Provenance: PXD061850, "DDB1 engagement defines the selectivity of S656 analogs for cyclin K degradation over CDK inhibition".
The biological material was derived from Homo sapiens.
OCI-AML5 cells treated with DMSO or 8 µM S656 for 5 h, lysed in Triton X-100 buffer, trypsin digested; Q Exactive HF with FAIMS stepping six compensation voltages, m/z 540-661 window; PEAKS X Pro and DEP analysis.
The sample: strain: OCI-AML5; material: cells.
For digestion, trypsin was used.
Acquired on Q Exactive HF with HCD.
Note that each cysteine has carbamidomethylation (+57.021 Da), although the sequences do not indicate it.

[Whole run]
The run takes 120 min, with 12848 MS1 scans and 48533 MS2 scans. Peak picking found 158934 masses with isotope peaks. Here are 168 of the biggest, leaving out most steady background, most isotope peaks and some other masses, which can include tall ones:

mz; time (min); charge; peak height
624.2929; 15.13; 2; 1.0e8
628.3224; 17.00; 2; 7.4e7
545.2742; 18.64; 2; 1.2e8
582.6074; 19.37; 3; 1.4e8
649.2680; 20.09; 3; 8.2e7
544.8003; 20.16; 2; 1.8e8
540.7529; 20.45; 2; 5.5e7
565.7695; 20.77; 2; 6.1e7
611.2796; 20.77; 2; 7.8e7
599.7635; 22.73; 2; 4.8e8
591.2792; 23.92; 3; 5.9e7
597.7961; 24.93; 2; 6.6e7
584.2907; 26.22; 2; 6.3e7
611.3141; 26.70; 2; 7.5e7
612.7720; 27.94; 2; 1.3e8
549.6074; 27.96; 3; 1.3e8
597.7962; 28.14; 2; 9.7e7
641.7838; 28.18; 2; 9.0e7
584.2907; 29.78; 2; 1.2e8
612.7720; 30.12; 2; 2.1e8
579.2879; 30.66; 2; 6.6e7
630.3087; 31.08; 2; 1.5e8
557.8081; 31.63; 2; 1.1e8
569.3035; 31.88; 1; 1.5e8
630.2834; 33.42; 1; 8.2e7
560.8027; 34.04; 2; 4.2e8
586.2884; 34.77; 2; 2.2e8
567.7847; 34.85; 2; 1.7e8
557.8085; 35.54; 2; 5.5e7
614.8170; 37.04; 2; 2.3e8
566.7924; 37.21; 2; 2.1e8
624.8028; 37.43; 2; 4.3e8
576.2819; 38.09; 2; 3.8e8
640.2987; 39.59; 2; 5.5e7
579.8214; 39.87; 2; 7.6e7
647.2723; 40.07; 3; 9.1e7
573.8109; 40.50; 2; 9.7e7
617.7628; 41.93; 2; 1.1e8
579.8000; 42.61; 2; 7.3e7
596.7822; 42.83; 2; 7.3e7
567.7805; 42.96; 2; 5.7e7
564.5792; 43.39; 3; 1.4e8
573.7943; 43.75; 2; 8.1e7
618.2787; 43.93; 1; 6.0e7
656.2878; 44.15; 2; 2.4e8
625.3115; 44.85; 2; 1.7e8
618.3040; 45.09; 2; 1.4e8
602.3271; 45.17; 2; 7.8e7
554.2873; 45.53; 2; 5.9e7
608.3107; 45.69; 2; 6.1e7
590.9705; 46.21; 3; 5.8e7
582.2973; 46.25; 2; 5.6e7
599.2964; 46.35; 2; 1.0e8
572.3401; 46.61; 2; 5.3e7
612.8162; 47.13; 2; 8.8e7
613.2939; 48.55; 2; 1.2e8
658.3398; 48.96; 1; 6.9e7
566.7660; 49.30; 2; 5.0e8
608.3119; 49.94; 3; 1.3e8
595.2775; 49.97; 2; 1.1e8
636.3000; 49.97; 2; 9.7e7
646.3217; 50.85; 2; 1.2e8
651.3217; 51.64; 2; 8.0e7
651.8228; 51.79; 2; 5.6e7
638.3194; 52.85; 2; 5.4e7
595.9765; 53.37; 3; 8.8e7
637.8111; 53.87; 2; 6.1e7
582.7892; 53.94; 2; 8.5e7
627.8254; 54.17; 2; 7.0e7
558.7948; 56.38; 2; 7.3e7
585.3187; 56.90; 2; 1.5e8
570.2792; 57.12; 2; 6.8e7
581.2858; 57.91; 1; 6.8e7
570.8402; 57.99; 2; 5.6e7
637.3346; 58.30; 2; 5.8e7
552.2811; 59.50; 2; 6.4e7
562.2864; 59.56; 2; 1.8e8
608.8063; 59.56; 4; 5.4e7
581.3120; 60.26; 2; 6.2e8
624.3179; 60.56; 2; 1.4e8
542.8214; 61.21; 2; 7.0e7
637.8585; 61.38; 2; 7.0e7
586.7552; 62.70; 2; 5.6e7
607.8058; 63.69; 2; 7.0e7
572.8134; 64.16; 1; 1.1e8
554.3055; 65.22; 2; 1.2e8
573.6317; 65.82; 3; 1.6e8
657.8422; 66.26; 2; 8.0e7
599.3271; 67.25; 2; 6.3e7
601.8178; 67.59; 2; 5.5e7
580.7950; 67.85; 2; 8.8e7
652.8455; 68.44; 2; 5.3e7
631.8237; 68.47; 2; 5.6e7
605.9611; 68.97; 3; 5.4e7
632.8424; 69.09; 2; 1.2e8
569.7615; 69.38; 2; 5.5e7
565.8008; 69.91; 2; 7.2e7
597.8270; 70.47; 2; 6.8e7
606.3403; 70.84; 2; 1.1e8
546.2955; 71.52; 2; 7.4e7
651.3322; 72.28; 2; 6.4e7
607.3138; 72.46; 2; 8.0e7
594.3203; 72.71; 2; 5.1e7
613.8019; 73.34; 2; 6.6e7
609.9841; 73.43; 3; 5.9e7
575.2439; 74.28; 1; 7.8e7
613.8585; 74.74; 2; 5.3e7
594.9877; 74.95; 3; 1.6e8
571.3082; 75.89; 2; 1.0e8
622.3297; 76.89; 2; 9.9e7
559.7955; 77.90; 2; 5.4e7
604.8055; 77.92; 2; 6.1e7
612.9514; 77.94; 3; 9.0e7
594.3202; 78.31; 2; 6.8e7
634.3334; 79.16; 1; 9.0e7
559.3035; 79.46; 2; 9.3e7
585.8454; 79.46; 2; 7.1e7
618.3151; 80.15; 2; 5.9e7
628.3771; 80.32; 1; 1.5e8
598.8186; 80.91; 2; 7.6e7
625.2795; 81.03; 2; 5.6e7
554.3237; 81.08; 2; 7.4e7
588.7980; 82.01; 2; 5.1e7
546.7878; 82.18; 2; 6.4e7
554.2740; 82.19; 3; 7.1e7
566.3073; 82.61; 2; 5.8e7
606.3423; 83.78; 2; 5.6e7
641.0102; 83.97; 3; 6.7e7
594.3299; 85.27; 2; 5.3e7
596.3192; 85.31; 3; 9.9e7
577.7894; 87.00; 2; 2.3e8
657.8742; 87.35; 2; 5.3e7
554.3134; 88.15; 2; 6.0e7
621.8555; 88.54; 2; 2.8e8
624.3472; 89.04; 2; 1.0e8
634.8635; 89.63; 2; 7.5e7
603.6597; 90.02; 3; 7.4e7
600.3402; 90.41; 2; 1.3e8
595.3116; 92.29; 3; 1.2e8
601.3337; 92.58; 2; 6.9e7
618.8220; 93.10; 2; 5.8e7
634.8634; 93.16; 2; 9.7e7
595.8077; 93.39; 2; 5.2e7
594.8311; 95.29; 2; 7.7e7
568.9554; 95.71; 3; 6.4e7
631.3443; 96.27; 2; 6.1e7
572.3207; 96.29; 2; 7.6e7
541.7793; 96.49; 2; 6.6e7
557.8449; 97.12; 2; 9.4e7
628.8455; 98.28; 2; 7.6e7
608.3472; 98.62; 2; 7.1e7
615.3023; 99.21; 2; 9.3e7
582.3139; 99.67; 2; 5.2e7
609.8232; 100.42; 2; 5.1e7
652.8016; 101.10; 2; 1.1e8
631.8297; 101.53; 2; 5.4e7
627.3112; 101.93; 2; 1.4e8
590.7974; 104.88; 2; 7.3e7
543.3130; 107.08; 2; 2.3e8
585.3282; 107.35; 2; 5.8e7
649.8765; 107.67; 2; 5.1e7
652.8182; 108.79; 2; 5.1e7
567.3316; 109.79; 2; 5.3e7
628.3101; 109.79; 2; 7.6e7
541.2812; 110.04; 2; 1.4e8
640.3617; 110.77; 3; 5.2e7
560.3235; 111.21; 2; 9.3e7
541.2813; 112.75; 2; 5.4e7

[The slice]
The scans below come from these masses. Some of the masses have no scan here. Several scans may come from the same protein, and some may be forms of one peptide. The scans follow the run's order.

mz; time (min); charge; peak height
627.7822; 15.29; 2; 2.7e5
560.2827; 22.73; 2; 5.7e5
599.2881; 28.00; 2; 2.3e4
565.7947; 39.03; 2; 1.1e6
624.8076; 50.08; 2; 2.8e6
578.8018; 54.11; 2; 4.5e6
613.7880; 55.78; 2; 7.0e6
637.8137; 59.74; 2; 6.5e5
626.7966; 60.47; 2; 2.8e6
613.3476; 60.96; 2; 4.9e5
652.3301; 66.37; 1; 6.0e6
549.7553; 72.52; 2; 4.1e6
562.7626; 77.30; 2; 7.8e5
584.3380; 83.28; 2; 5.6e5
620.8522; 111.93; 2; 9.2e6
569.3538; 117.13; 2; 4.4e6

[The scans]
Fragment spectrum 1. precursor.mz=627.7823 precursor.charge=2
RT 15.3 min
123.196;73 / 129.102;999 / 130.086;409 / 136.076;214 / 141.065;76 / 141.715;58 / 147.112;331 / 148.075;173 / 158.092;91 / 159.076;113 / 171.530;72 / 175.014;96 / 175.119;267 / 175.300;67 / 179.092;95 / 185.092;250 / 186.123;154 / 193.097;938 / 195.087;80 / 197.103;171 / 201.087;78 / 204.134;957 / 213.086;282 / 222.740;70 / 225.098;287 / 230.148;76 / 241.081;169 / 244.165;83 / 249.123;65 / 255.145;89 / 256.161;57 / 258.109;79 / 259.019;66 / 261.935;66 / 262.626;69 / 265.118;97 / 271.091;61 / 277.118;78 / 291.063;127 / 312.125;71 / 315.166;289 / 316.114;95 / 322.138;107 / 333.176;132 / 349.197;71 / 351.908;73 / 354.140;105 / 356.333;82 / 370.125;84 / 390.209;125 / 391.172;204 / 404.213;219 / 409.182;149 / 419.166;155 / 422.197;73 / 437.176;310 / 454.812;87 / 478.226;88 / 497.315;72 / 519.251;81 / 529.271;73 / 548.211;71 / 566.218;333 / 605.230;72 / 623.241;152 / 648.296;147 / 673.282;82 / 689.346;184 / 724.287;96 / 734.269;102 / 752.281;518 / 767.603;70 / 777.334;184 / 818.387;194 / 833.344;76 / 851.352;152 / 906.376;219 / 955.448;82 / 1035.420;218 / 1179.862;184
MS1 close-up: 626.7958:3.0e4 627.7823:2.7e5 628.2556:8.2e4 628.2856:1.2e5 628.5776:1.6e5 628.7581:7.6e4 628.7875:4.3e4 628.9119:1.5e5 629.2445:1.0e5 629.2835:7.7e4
Fragment ions:
147.11 y1
204.13 y2
333.18 y3
404.21 y4
689.35 y7
818.39 y8
955.45 y9
478.23 y9++
213.09 b2
437.18 b4
566.22 b5
623.24 b6
312.13 b6++
752.28 b7
851.35 b8
129.10 y1-H2O
130.09 y1-NH3
186.12 y2-H2O
315.17 y3-H2O
419.17 b4-H2O
548.21 b5-H2O
605.23 b6-H2O
734.27 b7-H2O
833.34 b8-H2O
185.09 a2
409.18 a4
724.29 a7
197.10 SH-CO internal
201.09 AE internal
225.10 SH internal
258.11 AEG internal
316.11 EGE internal
354.14 SHE internal
Best match: [Delta:H(2)C(2)]-ADSHEGEVAEGK, probability 0.90

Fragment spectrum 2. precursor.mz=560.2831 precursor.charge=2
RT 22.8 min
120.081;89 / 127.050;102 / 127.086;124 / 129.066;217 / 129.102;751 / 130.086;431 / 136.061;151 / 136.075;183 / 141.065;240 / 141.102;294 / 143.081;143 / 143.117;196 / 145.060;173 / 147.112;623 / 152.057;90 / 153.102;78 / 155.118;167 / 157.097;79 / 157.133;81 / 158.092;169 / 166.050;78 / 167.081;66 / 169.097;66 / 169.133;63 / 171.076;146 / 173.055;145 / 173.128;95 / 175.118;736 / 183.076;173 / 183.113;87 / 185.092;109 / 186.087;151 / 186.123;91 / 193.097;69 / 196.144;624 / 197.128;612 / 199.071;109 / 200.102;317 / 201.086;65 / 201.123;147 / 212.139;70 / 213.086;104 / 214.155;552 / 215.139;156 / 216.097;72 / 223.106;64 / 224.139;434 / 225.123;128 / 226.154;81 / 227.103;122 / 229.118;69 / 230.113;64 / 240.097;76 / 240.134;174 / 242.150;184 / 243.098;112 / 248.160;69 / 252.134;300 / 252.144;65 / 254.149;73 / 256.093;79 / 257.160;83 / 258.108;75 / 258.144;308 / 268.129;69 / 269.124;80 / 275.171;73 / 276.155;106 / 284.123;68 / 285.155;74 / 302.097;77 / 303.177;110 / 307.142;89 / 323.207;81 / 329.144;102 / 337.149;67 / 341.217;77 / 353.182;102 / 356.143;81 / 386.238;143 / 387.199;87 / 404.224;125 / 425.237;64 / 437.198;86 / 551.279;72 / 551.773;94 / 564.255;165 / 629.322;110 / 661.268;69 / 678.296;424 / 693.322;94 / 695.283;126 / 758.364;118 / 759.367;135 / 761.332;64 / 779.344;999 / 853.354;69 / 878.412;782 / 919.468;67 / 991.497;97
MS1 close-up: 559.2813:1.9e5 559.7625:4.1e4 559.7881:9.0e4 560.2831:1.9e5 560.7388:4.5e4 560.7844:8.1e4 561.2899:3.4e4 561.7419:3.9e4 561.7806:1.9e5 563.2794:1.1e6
Fragment ions:
175.12 y1
303.18 y2
404.22 y3
564.26 y4
678.30 y5
779.34 y6
878.41 y7
991.50 y8
242.15 b2
341.22 b3
158.09 y1-NH3
387.20 y3-NH3
661.27 y5-NH3
761.33 y6-H2O
224.14 b2-H2O
225.12 b2-NH3
323.21 b3-H2O
425.24 b4-NH3
214.16 a2
551.28 p-H2O++
551.77 p-NH3++
Best match: QLVTNCTQR, probability 0.99

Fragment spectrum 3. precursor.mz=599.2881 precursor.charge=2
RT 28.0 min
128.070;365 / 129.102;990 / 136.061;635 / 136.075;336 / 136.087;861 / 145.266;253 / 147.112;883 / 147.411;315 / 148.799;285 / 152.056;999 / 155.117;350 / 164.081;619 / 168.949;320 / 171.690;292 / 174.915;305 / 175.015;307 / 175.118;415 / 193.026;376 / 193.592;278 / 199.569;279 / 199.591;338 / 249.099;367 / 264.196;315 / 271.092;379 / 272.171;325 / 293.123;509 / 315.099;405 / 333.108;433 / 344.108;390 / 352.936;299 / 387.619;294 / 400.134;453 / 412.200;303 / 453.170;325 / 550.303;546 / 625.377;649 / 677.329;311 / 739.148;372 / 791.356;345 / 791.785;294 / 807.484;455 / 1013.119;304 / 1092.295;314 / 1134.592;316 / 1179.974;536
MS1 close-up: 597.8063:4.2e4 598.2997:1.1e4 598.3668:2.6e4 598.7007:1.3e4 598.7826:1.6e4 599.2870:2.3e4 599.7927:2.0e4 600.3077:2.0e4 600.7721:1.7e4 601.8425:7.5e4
Fragment ions: none made
Best match: no peptide assigned

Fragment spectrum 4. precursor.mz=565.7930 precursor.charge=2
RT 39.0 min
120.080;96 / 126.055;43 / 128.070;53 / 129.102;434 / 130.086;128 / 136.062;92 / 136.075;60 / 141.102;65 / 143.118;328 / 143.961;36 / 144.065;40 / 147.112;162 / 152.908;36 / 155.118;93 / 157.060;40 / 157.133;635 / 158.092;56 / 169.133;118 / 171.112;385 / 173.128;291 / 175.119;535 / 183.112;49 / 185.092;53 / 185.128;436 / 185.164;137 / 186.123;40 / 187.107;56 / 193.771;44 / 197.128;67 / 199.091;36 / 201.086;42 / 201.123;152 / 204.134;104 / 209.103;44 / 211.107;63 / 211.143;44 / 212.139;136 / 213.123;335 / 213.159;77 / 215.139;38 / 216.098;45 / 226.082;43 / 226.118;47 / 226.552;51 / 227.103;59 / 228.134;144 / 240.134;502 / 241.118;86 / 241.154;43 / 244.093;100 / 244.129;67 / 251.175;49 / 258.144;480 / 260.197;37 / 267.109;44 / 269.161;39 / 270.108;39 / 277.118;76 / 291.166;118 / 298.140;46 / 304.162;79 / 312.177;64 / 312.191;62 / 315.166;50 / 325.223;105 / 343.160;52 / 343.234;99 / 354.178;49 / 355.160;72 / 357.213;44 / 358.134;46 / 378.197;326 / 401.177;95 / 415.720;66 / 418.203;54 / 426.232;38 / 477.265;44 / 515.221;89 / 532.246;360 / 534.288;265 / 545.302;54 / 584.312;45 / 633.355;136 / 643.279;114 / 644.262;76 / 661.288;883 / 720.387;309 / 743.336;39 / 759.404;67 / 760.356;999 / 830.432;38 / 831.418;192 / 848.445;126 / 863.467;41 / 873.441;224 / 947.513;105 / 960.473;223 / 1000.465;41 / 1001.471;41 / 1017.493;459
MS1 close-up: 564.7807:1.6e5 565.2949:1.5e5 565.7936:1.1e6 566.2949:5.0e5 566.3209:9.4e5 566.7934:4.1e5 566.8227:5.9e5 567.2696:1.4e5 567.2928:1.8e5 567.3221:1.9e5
Fragment ions:
175.12 y1
304.16 y2
418.20 y3
532.25 y4
661.29 y5
760.36 y6
873.44 y7
960.47 y8
1017.49 y9
171.11 b2
258.14 b3
158.09 y1-NH3
401.18 y3-NH3
515.22 y4-NH3
643.28 y5-H2O
644.26 y5-NH3
743.34 y6-NH3
1000.47 y9-NH3
240.13 b3-H2O
143.12 a2
173.13 SL-CO internal
183.11 SL-H2O internal
185.16 LV-CO internal
201.12 SL internal
213.16 LV internal
216.10 EN-CO internal
226.08 EN-H2O internal
244.09 EN internal
343.16 VEN internal
357.21 GSLV internal
358.13 ENN internal
1001.47 y9-NH3 isotope
Best match: LGSLVENNER, probability 0.99

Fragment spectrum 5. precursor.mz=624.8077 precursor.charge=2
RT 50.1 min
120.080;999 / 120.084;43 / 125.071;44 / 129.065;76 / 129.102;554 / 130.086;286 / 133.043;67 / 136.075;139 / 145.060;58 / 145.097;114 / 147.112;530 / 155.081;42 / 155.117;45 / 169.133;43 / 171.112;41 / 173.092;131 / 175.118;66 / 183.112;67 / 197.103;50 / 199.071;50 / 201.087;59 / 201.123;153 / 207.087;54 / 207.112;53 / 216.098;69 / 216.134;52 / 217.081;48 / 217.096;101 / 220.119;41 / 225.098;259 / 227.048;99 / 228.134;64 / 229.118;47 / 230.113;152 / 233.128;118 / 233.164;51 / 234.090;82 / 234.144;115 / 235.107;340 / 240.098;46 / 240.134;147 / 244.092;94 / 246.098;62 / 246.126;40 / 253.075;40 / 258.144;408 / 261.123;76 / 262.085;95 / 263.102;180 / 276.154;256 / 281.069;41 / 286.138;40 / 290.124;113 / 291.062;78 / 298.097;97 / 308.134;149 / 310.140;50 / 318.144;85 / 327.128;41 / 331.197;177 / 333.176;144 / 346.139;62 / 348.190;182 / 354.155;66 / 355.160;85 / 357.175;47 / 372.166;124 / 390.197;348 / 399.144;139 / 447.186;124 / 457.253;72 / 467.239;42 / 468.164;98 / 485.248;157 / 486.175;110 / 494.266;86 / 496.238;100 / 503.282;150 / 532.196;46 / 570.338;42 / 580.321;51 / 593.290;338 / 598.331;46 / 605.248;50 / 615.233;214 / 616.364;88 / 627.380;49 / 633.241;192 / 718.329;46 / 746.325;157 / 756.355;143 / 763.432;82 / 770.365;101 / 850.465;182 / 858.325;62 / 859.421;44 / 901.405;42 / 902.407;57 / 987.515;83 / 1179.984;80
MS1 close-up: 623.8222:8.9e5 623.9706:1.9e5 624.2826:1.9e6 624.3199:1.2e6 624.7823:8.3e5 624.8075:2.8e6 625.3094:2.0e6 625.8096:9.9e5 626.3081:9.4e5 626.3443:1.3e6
Fragment ions:
147.11 y1
276.15 y2
390.20 y3
503.28 y4
616.36 y5
763.43 y6
850.47 y7
987.52 y8
494.27 y8++
262.09 b2
399.14 b3
486.18 b4
633.24 b5
746.33 b6
129.10 y1-H2O
130.09 y1-NH3
258.14 y2-H2O
468.16 b4-H2O
615.23 b5-H2O
234.09 a2
605.25 a5
718.33 a6
348.19 SFI internal
354.16 HSF-H2O internal
357.18 INE internal
372.17 HSF internal
485.25 HSFI internal
532.20 CHSF internal
120.08 F immonium
133.04 C(cam) immonium
Best match: TCHSFIINEK, probability 0.99

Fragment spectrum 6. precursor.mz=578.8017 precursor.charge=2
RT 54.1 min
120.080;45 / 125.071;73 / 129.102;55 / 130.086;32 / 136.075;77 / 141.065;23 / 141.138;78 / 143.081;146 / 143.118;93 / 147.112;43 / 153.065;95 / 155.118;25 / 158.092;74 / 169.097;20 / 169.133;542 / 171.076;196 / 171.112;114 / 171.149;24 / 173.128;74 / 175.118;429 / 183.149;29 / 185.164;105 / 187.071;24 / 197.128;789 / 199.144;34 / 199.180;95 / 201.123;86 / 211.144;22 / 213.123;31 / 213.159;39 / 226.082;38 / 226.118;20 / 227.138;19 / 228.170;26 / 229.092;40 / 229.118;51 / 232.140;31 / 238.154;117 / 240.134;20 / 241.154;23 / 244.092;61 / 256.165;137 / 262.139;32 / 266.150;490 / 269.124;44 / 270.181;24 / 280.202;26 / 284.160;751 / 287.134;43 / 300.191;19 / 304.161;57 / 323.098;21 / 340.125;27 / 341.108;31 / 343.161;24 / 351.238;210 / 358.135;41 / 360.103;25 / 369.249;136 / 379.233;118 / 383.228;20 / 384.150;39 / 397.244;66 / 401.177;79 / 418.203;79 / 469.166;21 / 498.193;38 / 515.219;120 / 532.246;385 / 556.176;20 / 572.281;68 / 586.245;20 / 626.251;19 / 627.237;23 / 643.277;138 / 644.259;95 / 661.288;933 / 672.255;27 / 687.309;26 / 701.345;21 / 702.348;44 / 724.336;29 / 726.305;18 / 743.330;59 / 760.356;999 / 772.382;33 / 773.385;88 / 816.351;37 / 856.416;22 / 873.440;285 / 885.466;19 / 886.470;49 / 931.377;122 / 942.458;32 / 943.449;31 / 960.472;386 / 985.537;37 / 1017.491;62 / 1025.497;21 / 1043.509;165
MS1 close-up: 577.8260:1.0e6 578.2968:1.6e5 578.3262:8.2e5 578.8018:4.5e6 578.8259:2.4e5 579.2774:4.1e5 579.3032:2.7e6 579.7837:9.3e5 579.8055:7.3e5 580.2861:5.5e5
Against scan 4, the neutral mass is about 26.02 Da heavier. Shared peaks include scan 4's y2, y3, y4, y5, y6, y7, y8 and y9. Moved by the same mass: scan 4's b2 to 197.13, b3 to 284.16.
Fragment ions:
175.12 y1
304.16 y2
418.20 y3
532.25 y4
661.29 y5
760.36 y6
873.44 y7
960.47 y8
1017.49 y9
197.13 b2
284.16 b3
397.24 b4
158.09 y1-NH3
287.13 y2-NH3
401.18 y3-NH3
515.22 y4-NH3
643.28 y5-H2O
644.26 y5-NH3
743.33 y6-NH3
856.42 y7-NH3
942.46 y8-H2O
943.45 y8-NH3
266.15 b3-H2O
379.23 b4-H2O
169.13 a2
256.17 a3
369.25 a4
173.13 SL-CO internal
185.16 LV-CO internal
201.12 SL internal
213.16 LV internal
226.08 EN-H2O internal
229.09 NN internal
229.12 VE internal
244.09 EN internal
300.19 SLV internal
340.13 ENN-H2O internal
343.16 VEN internal
358.14 ENN internal
Best match: [Delta:H(2)C(2)]-LGSLVENNER, probability 0.65 / other, probability 0.35

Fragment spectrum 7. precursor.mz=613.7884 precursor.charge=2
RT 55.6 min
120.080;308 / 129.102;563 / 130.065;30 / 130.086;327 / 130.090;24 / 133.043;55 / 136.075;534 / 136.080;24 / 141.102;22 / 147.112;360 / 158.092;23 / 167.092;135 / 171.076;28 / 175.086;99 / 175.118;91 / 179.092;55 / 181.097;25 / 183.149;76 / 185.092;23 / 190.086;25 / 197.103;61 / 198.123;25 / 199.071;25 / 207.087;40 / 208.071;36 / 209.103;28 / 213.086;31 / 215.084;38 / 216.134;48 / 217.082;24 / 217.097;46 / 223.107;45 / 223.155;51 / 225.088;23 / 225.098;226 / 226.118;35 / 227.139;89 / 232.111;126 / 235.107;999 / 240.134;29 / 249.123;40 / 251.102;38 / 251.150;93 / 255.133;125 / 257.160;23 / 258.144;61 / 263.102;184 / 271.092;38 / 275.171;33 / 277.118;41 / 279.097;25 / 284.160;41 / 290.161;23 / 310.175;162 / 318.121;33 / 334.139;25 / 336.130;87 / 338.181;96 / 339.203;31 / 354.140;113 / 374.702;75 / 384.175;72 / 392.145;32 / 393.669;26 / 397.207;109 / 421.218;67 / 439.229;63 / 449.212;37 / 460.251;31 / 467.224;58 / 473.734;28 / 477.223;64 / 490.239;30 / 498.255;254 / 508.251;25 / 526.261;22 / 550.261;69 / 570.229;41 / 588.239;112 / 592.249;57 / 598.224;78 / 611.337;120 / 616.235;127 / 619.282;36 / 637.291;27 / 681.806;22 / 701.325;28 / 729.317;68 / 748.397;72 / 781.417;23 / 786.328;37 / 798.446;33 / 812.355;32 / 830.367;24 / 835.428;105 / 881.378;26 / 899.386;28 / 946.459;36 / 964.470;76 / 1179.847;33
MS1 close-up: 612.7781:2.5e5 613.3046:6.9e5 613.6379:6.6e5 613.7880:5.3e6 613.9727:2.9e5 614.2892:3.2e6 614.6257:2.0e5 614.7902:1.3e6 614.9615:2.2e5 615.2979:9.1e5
Fragment ions:
147.11 y1
310.18 y2
397.21 y3
498.26 y4
611.34 y5
748.40 y6
374.70 y6++
835.43 y7
964.47 y8
263.10 b2
392.15 b3
616.24 b5
729.32 b6
830.37 b7
129.10 y1-H2O
130.09 y1-NH3
946.46 y8-H2O
473.73 y8-H2O++
598.22 b5-H2O
812.36 b7-H2O
899.39 b8-H2O
235.11 a2
588.24 a5
701.33 a6
197.10 SH-CO internal
199.07 ES-H2O internal
207.09 SH-H2O internal
217.08 ES internal
223.11 SY-CO internal
223.16 HI-CO internal
225.10 SH internal
249.12 FE-CO internal
251.10 SY internal
251.15 HI internal
277.12 FE internal
336.13 ESH-H2O internal
338.18 SHI internal
354.14 ESH internal
439.23 SHIT internal
467.22 ESHI internal
120.08 F immonium
136.08 Y immonium
Best match: DFESHITSYK, probability 0.99

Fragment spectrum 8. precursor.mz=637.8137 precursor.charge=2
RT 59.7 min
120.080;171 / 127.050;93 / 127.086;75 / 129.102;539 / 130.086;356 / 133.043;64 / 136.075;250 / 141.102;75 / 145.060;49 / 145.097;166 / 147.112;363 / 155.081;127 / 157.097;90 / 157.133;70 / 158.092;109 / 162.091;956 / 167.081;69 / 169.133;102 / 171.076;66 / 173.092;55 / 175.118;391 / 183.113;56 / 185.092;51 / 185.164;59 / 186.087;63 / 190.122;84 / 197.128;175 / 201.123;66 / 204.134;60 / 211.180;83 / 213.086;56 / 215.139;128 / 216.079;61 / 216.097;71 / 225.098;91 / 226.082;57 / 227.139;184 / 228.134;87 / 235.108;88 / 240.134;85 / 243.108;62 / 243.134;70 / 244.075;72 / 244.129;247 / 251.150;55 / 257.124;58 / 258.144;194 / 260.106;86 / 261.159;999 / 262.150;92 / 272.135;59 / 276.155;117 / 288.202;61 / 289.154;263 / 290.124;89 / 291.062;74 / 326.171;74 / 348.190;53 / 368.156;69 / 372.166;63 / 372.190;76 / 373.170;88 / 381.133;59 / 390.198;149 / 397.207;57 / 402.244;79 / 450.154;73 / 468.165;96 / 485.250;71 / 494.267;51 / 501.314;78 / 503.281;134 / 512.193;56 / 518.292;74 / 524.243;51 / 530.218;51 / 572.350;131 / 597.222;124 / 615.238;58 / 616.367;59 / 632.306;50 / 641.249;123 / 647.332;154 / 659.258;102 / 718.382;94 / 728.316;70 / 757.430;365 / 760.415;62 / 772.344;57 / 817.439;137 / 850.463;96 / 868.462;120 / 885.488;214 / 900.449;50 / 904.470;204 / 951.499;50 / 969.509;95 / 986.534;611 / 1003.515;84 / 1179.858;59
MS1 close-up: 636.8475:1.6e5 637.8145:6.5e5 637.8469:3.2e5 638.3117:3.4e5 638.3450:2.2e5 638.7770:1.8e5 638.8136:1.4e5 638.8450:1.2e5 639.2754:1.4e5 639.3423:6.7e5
Relative to scan 5, the neutral mass is about 26.01 Da heavier. The peaks in common include scan 5's y1, y2, y3, y4, y5, y7 and y8++. Moved by the same mass: scan 5's b4 to 512.19, b5 to 659.26, b6 to 772.34.
Fragment ions:
147.11 y1
276.16 y2
390.20 y3
503.28 y4
616.37 y5
850.46 y7
494.27 y8++
512.19 b4
659.26 b5
772.34 b6
129.10 y1-H2O
130.09 y1-NH3
258.14 y2-H2O
372.19 y3-H2O
373.17 y3-NH3
969.51 y8-H2O
641.25 b5-H2O
260.11 a2
120.08 F immonium
133.04 C(cam) immonium
Best match: [Delta:H(2)C(2)]-TCHSFIINEK, probability 0.90

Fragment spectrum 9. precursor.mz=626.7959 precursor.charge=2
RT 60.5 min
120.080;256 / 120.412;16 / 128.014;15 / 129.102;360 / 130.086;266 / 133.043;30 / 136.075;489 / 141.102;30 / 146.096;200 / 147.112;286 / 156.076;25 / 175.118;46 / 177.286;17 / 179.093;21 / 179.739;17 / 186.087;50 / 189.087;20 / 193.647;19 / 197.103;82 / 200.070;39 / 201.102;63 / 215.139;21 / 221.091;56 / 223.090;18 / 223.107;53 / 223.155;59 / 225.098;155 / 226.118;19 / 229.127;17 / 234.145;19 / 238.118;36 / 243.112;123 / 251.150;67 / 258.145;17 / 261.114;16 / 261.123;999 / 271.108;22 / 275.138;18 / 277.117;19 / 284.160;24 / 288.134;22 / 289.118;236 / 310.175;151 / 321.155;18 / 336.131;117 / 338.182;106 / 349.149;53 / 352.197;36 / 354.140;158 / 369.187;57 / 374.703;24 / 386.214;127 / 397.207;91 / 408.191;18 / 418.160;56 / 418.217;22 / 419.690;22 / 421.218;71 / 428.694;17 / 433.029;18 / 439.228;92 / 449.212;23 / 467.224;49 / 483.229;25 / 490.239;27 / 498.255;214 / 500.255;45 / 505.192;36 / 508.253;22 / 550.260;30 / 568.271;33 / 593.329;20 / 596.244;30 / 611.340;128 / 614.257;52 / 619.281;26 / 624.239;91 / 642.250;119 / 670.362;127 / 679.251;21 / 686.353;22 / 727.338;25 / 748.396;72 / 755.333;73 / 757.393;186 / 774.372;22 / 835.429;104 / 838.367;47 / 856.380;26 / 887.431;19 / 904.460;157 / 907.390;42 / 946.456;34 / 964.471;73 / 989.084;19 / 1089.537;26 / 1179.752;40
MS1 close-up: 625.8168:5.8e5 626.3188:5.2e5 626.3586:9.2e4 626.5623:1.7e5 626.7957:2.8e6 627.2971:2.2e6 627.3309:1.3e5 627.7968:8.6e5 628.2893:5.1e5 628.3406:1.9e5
Relative to scan 7, this peptide measures about 26.01 Da heavier. Recurring here: scan 7's y2, y3, y4, y5, y6, y6++, y7 and y8. Shifted by that mass: scan 7's b2 to 289.12, b3 to 418.16, b5 to 642.25, b6 to 755.33, b7 to 856.38.
Fragment ions:
147.11 y1
310.18 y2
397.21 y3
498.26 y4
611.34 y5
748.40 y6
374.70 y6++
835.43 y7
418.22 y7++
964.47 y8
289.12 b2
418.16 b3
505.19 b4
642.25 b5
755.33 b6
856.38 b7
428.69 b7++
129.10 y1-H2O
130.09 y1-NH3
593.33 y5-H2O
946.46 y8-H2O
271.11 b2-H2O
624.24 b5-H2O
838.37 b7-H2O
419.69 b7-H2O++
261.12 a2
614.26 a5
727.34 a6
189.09 TS internal
197.10 SH-CO internal
215.14 IT internal
223.16 HI-CO internal
225.10 SH internal
251.15 HI internal
277.12 FE internal
336.13 ESH-H2O internal
338.18 SHI internal
352.20 HIT internal
354.14 ESH internal
439.23 SHIT internal
467.22 ESHI internal
120.08 F immonium
136.08 Y immonium
Best match: [Delta:H(2)C(2)]-DFESHITSYK, probability 0.85 / other, probability 0.15

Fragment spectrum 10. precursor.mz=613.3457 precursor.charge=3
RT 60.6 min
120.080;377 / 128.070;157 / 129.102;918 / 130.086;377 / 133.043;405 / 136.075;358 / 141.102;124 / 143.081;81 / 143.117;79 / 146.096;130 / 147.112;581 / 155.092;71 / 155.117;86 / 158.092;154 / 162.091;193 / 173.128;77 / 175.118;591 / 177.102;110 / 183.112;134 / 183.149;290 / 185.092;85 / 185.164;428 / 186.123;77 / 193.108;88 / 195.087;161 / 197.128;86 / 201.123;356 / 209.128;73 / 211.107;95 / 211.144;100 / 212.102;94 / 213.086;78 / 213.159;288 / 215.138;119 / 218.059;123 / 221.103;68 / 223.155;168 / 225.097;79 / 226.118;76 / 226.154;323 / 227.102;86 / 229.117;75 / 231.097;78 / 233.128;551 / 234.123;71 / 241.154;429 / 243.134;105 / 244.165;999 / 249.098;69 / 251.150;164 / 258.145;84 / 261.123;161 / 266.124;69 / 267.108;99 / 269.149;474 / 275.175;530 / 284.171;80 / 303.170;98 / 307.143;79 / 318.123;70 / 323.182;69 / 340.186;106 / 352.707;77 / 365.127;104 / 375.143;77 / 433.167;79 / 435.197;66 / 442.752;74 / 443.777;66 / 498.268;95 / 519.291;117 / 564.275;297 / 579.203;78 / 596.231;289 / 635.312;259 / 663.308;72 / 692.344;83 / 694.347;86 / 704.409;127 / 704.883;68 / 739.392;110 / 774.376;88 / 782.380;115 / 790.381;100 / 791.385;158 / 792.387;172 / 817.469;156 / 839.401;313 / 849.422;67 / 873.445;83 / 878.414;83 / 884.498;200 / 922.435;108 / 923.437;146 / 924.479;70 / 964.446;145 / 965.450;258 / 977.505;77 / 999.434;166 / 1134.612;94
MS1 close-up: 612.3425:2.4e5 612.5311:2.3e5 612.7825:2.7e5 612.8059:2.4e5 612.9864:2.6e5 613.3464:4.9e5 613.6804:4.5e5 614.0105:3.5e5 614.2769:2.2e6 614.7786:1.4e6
Fragment ions:
147.11 y1
244.17 y2
924.48 y8
1134.61 y10
269.15 b2
519.29 b4
704.41 b6
352.71 b6++
704.88 b12++
129.10 y1-H2O
130.09 y1-NH3
226.15 y2-H2O
739.39 b13-H2O++
241.15 a2
323.18 HGK internal
340.19 PIE internal
Best match: [Delta:H(2)C(2)]-IELHGKPIEVEHSVPK, probability 0.85 / other, probability 0.15

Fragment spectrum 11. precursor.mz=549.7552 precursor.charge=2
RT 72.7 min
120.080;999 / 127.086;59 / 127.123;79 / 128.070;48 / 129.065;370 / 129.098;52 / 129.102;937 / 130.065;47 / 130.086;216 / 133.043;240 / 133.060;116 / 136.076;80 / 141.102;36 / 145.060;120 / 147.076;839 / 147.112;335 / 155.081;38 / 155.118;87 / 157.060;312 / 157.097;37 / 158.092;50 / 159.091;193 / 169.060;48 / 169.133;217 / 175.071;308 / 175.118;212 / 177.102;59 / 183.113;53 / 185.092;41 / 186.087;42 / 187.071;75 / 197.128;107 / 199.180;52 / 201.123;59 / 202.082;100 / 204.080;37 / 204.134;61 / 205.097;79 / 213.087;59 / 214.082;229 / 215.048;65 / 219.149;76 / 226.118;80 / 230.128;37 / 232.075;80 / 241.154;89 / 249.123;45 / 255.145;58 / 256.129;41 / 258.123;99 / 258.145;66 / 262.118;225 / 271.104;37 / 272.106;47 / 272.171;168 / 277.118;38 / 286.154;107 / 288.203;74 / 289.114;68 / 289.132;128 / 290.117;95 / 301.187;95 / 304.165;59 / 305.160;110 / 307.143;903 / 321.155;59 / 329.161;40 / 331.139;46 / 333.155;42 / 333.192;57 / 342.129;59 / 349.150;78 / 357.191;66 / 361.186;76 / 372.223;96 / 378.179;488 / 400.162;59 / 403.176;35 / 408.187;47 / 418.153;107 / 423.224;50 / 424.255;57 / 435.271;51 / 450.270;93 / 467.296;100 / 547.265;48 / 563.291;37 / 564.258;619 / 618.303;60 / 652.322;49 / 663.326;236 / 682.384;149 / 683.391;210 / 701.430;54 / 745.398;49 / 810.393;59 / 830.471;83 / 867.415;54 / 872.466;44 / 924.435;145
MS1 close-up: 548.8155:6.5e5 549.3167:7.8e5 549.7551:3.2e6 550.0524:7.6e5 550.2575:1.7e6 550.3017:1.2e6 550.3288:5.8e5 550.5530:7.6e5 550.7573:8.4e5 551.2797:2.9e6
Fragment ions:
147.11 y1
307.14 y2
378.18 y3
564.26 y4
663.33 y5
810.39 y6
867.42 y7
924.44 y8
175.07 b2
289.11 b4
129.10 y1-H2O
130.09 y1-NH3
289.13 y2-H2O
290.12 y2-NH3
157.06 b2-H2O
214.08 b3-H2O
271.10 b4-H2O
147.08 a2
145.06 SG internal
177.10 GF-CO internal
202.08 SGG internal
204.08 AC-CO internal
205.10 GF internal
230.13 WA-CO internal
232.08 AC internal
258.12 WA internal
262.12 GGF internal
286.15 VW internal
304.17 GFV internal
349.15 SGGF internal
357.19 VWA internal
361.19 GGFV internal
418.15 WAC internal
120.08 F immonium
133.04 C(cam) immonium
159.09 W immonium
Best match: SSGGFVWACK, probability 0.99

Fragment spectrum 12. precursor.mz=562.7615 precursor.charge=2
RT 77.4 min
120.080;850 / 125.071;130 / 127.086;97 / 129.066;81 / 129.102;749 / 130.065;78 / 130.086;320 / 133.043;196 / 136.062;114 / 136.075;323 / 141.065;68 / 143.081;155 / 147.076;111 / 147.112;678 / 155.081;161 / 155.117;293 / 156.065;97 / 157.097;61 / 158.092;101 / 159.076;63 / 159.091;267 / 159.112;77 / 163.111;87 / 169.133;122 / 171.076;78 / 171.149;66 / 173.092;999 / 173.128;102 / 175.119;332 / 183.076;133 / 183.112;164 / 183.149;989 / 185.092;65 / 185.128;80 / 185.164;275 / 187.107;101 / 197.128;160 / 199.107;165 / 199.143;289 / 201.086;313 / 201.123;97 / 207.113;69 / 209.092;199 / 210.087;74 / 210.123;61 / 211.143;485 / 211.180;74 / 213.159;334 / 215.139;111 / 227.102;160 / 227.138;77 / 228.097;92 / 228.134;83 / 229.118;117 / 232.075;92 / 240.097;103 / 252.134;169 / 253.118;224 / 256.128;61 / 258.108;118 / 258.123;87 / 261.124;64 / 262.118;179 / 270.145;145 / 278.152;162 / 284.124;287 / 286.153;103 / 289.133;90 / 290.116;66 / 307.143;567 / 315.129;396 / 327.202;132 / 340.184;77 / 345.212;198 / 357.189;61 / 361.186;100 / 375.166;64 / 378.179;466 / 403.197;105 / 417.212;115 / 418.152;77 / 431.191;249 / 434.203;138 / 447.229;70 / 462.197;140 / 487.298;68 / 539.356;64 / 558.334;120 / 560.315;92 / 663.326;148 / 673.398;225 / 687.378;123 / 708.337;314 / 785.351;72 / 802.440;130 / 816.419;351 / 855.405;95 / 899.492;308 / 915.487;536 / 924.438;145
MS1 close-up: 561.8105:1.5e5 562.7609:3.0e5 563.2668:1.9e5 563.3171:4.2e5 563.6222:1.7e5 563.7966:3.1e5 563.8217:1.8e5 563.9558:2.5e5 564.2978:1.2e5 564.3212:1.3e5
Compared with scan 11, the neutral mass is about 26.01 Da heavier. Shared peaks include that scan's y1, y2, y3, y5 and y8. Shifted by that mass: that scan's b2 to 201.09, b4 to 315.13.
Fragment ions:
147.11 y1
307.14 y2
378.18 y3
663.33 y5
924.44 y8
201.09 b2
258.11 b3
315.13 b4
462.20 b5
129.10 y1-H2O
130.09 y1-NH3
289.13 y2-H2O
290.12 y2-NH3
183.08 b2-H2O
240.10 b3-H2O
173.09 a2
434.20 a5
262.12 GGF internal
357.19 VWA internal
361.19 GGFV internal
418.15 WAC internal
120.08 F immonium
133.04 C(cam) immonium
159.09 W immonium
Best match: [Delta:H(2)C(2)]-SSGGFVWACK, probability 0.90

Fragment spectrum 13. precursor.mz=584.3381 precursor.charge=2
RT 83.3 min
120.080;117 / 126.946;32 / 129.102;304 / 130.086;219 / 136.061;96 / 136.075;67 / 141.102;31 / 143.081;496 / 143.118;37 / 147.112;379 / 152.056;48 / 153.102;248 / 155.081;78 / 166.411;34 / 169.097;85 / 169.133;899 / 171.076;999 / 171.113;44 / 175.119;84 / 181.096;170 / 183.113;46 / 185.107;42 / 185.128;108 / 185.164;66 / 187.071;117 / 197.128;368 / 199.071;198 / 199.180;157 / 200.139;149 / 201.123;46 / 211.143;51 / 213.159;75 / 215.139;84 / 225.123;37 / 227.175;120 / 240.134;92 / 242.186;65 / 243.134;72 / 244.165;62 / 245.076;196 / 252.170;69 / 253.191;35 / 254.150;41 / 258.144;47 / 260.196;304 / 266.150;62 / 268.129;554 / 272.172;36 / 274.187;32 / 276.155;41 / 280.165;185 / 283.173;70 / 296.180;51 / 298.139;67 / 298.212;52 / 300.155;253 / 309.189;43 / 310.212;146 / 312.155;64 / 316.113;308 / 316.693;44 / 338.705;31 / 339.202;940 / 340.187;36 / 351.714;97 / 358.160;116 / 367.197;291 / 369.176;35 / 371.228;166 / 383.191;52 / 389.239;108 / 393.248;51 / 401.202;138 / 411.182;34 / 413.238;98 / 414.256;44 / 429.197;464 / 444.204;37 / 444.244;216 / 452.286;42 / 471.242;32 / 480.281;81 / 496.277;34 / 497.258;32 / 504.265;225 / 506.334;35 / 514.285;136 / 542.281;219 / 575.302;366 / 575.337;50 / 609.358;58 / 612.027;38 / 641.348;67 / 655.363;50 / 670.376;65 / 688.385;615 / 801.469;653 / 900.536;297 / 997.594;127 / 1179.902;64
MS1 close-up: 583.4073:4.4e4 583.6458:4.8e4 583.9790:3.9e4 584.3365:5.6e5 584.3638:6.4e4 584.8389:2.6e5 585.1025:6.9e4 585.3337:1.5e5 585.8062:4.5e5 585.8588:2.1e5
Fragment ions:
147.11 y1
260.20 y2
389.24 y3
504.27 y4
575.30 y5
688.39 y6
801.47 y7
900.54 y8
997.59 y9
171.08 b2
268.13 b3
367.20 b4
480.28 b5
129.10 y1-H2O
130.09 y1-NH3
242.19 y2-H2O
371.23 y3-H2O
670.38 y6-H2O
143.08 a2
240.13 a3
339.20 a4
452.29 a5
254.15 GPV internal
298.21 ILA internal
300.16 LAD internal
310.21 PVI internal
316.11 ADE internal
358.16 DEI internal
413.24 ILAD internal
429.20 LADE internal
609.36 PVILAD internal
Best match: [Delta:H(2)C(2)]-SGPVILADEIK, probability 0.90

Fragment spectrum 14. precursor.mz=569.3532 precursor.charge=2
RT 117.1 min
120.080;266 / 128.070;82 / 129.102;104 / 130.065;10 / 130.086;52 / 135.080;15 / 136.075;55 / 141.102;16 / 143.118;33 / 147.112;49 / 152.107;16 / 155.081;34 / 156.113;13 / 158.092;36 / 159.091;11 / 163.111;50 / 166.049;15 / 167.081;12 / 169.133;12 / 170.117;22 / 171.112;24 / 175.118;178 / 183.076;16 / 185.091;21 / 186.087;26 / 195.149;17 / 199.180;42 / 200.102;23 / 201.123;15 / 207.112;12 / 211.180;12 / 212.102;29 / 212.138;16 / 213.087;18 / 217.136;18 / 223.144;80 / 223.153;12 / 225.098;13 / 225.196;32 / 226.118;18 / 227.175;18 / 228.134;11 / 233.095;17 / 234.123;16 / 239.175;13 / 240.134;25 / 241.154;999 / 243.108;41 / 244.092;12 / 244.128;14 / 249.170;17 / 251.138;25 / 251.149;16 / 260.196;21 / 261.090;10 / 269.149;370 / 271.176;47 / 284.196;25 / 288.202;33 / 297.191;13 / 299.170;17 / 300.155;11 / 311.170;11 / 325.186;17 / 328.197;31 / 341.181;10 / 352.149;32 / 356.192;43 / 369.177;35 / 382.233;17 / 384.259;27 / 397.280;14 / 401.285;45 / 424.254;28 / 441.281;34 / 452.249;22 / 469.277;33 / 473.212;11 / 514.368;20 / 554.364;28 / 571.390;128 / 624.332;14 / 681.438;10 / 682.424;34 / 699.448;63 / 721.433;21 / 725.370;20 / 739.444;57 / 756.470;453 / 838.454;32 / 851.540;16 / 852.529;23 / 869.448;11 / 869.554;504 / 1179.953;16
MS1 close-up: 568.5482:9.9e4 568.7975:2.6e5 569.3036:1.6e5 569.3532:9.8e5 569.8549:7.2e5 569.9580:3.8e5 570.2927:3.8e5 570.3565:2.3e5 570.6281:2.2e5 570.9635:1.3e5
Fragment ions:
175.12 y1
288.20 y2
401.29 y3
514.37 y4
571.39 y5
699.45 y6
756.47 y7
869.55 y8
269.15 b2
382.23 b3
624.33 b6
158.09 y1-NH3
271.18 y2-NH3
384.26 y3-NH3
554.36 y5-NH3
682.42 y6-NH3
739.44 y7-NH3
852.53 y8-NH3
251.14 b2-H2O
128.07 a1
241.15 a2
143.12 LG-CO internal
171.11 LG internal
186.09 GQ internal
199.18 LL-CO internal
227.18 LL internal
243.11 GQG internal
284.20 LLG internal
299.17 LGQ internal
356.19 LGQG internal
397.28 GLLL internal
Best match: [Delta:H(2)C(2)]-ELLGQGLLLR, probability 0.85 / other, probability 0.15

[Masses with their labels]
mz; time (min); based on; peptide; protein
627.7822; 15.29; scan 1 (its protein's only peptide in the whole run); [Delta:H(2)C(2)]-ADSHEGEVAEGK; DOK1 (rests on one peptide)
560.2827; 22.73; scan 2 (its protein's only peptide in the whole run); QLVTNCTQR; GRK6 (rests on one peptide)
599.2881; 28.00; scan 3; unassigned; -
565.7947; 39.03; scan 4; LGSLVENNER; EIF3CL (or a close relative)
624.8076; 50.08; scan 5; TCHSFIINEK; EIF3CL (or a close relative)
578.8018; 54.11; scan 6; [Delta:H(2)C(2)]-LGSLVENNER (uncertain); EIF3CL (or a close relative), if the peptide is right
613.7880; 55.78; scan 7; DFESHITSYK; EIF3CL (or a close relative)
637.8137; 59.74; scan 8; [Delta:H(2)C(2)]-TCHSFIINEK; EIF3CL (or a close relative)
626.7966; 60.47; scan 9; [Delta:H(2)C(2)]-DFESHITSYK; EIF3CL (or a close relative)
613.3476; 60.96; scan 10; [Delta:H(2)C(2)]-IELHGKPIEVEHSVPK; IGF2BP3
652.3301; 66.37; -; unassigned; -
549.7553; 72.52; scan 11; SSGGFVWACK; IDH2
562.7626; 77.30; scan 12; [Delta:H(2)C(2)]-SSGGFVWACK; IDH2
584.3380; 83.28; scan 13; [Delta:H(2)C(2)]-SGPVILADEIK; ARFIP1
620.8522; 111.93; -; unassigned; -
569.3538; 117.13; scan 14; [Delta:H(2)C(2)]-ELLGQGLLLR; EIF3CL (or a close relative)

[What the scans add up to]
- Scans 4, 5, 7, 8, 9 and 14: 4 peptides of Eukaryotic translation initiation factor 3 subunit C-like protein (EIF3CL, B5ME19). These scans cover residues 151-160, 645-654, 752-761 and 864-873 of its 914 residues. Each could also come from a close relative. Scan 6 may belong here too.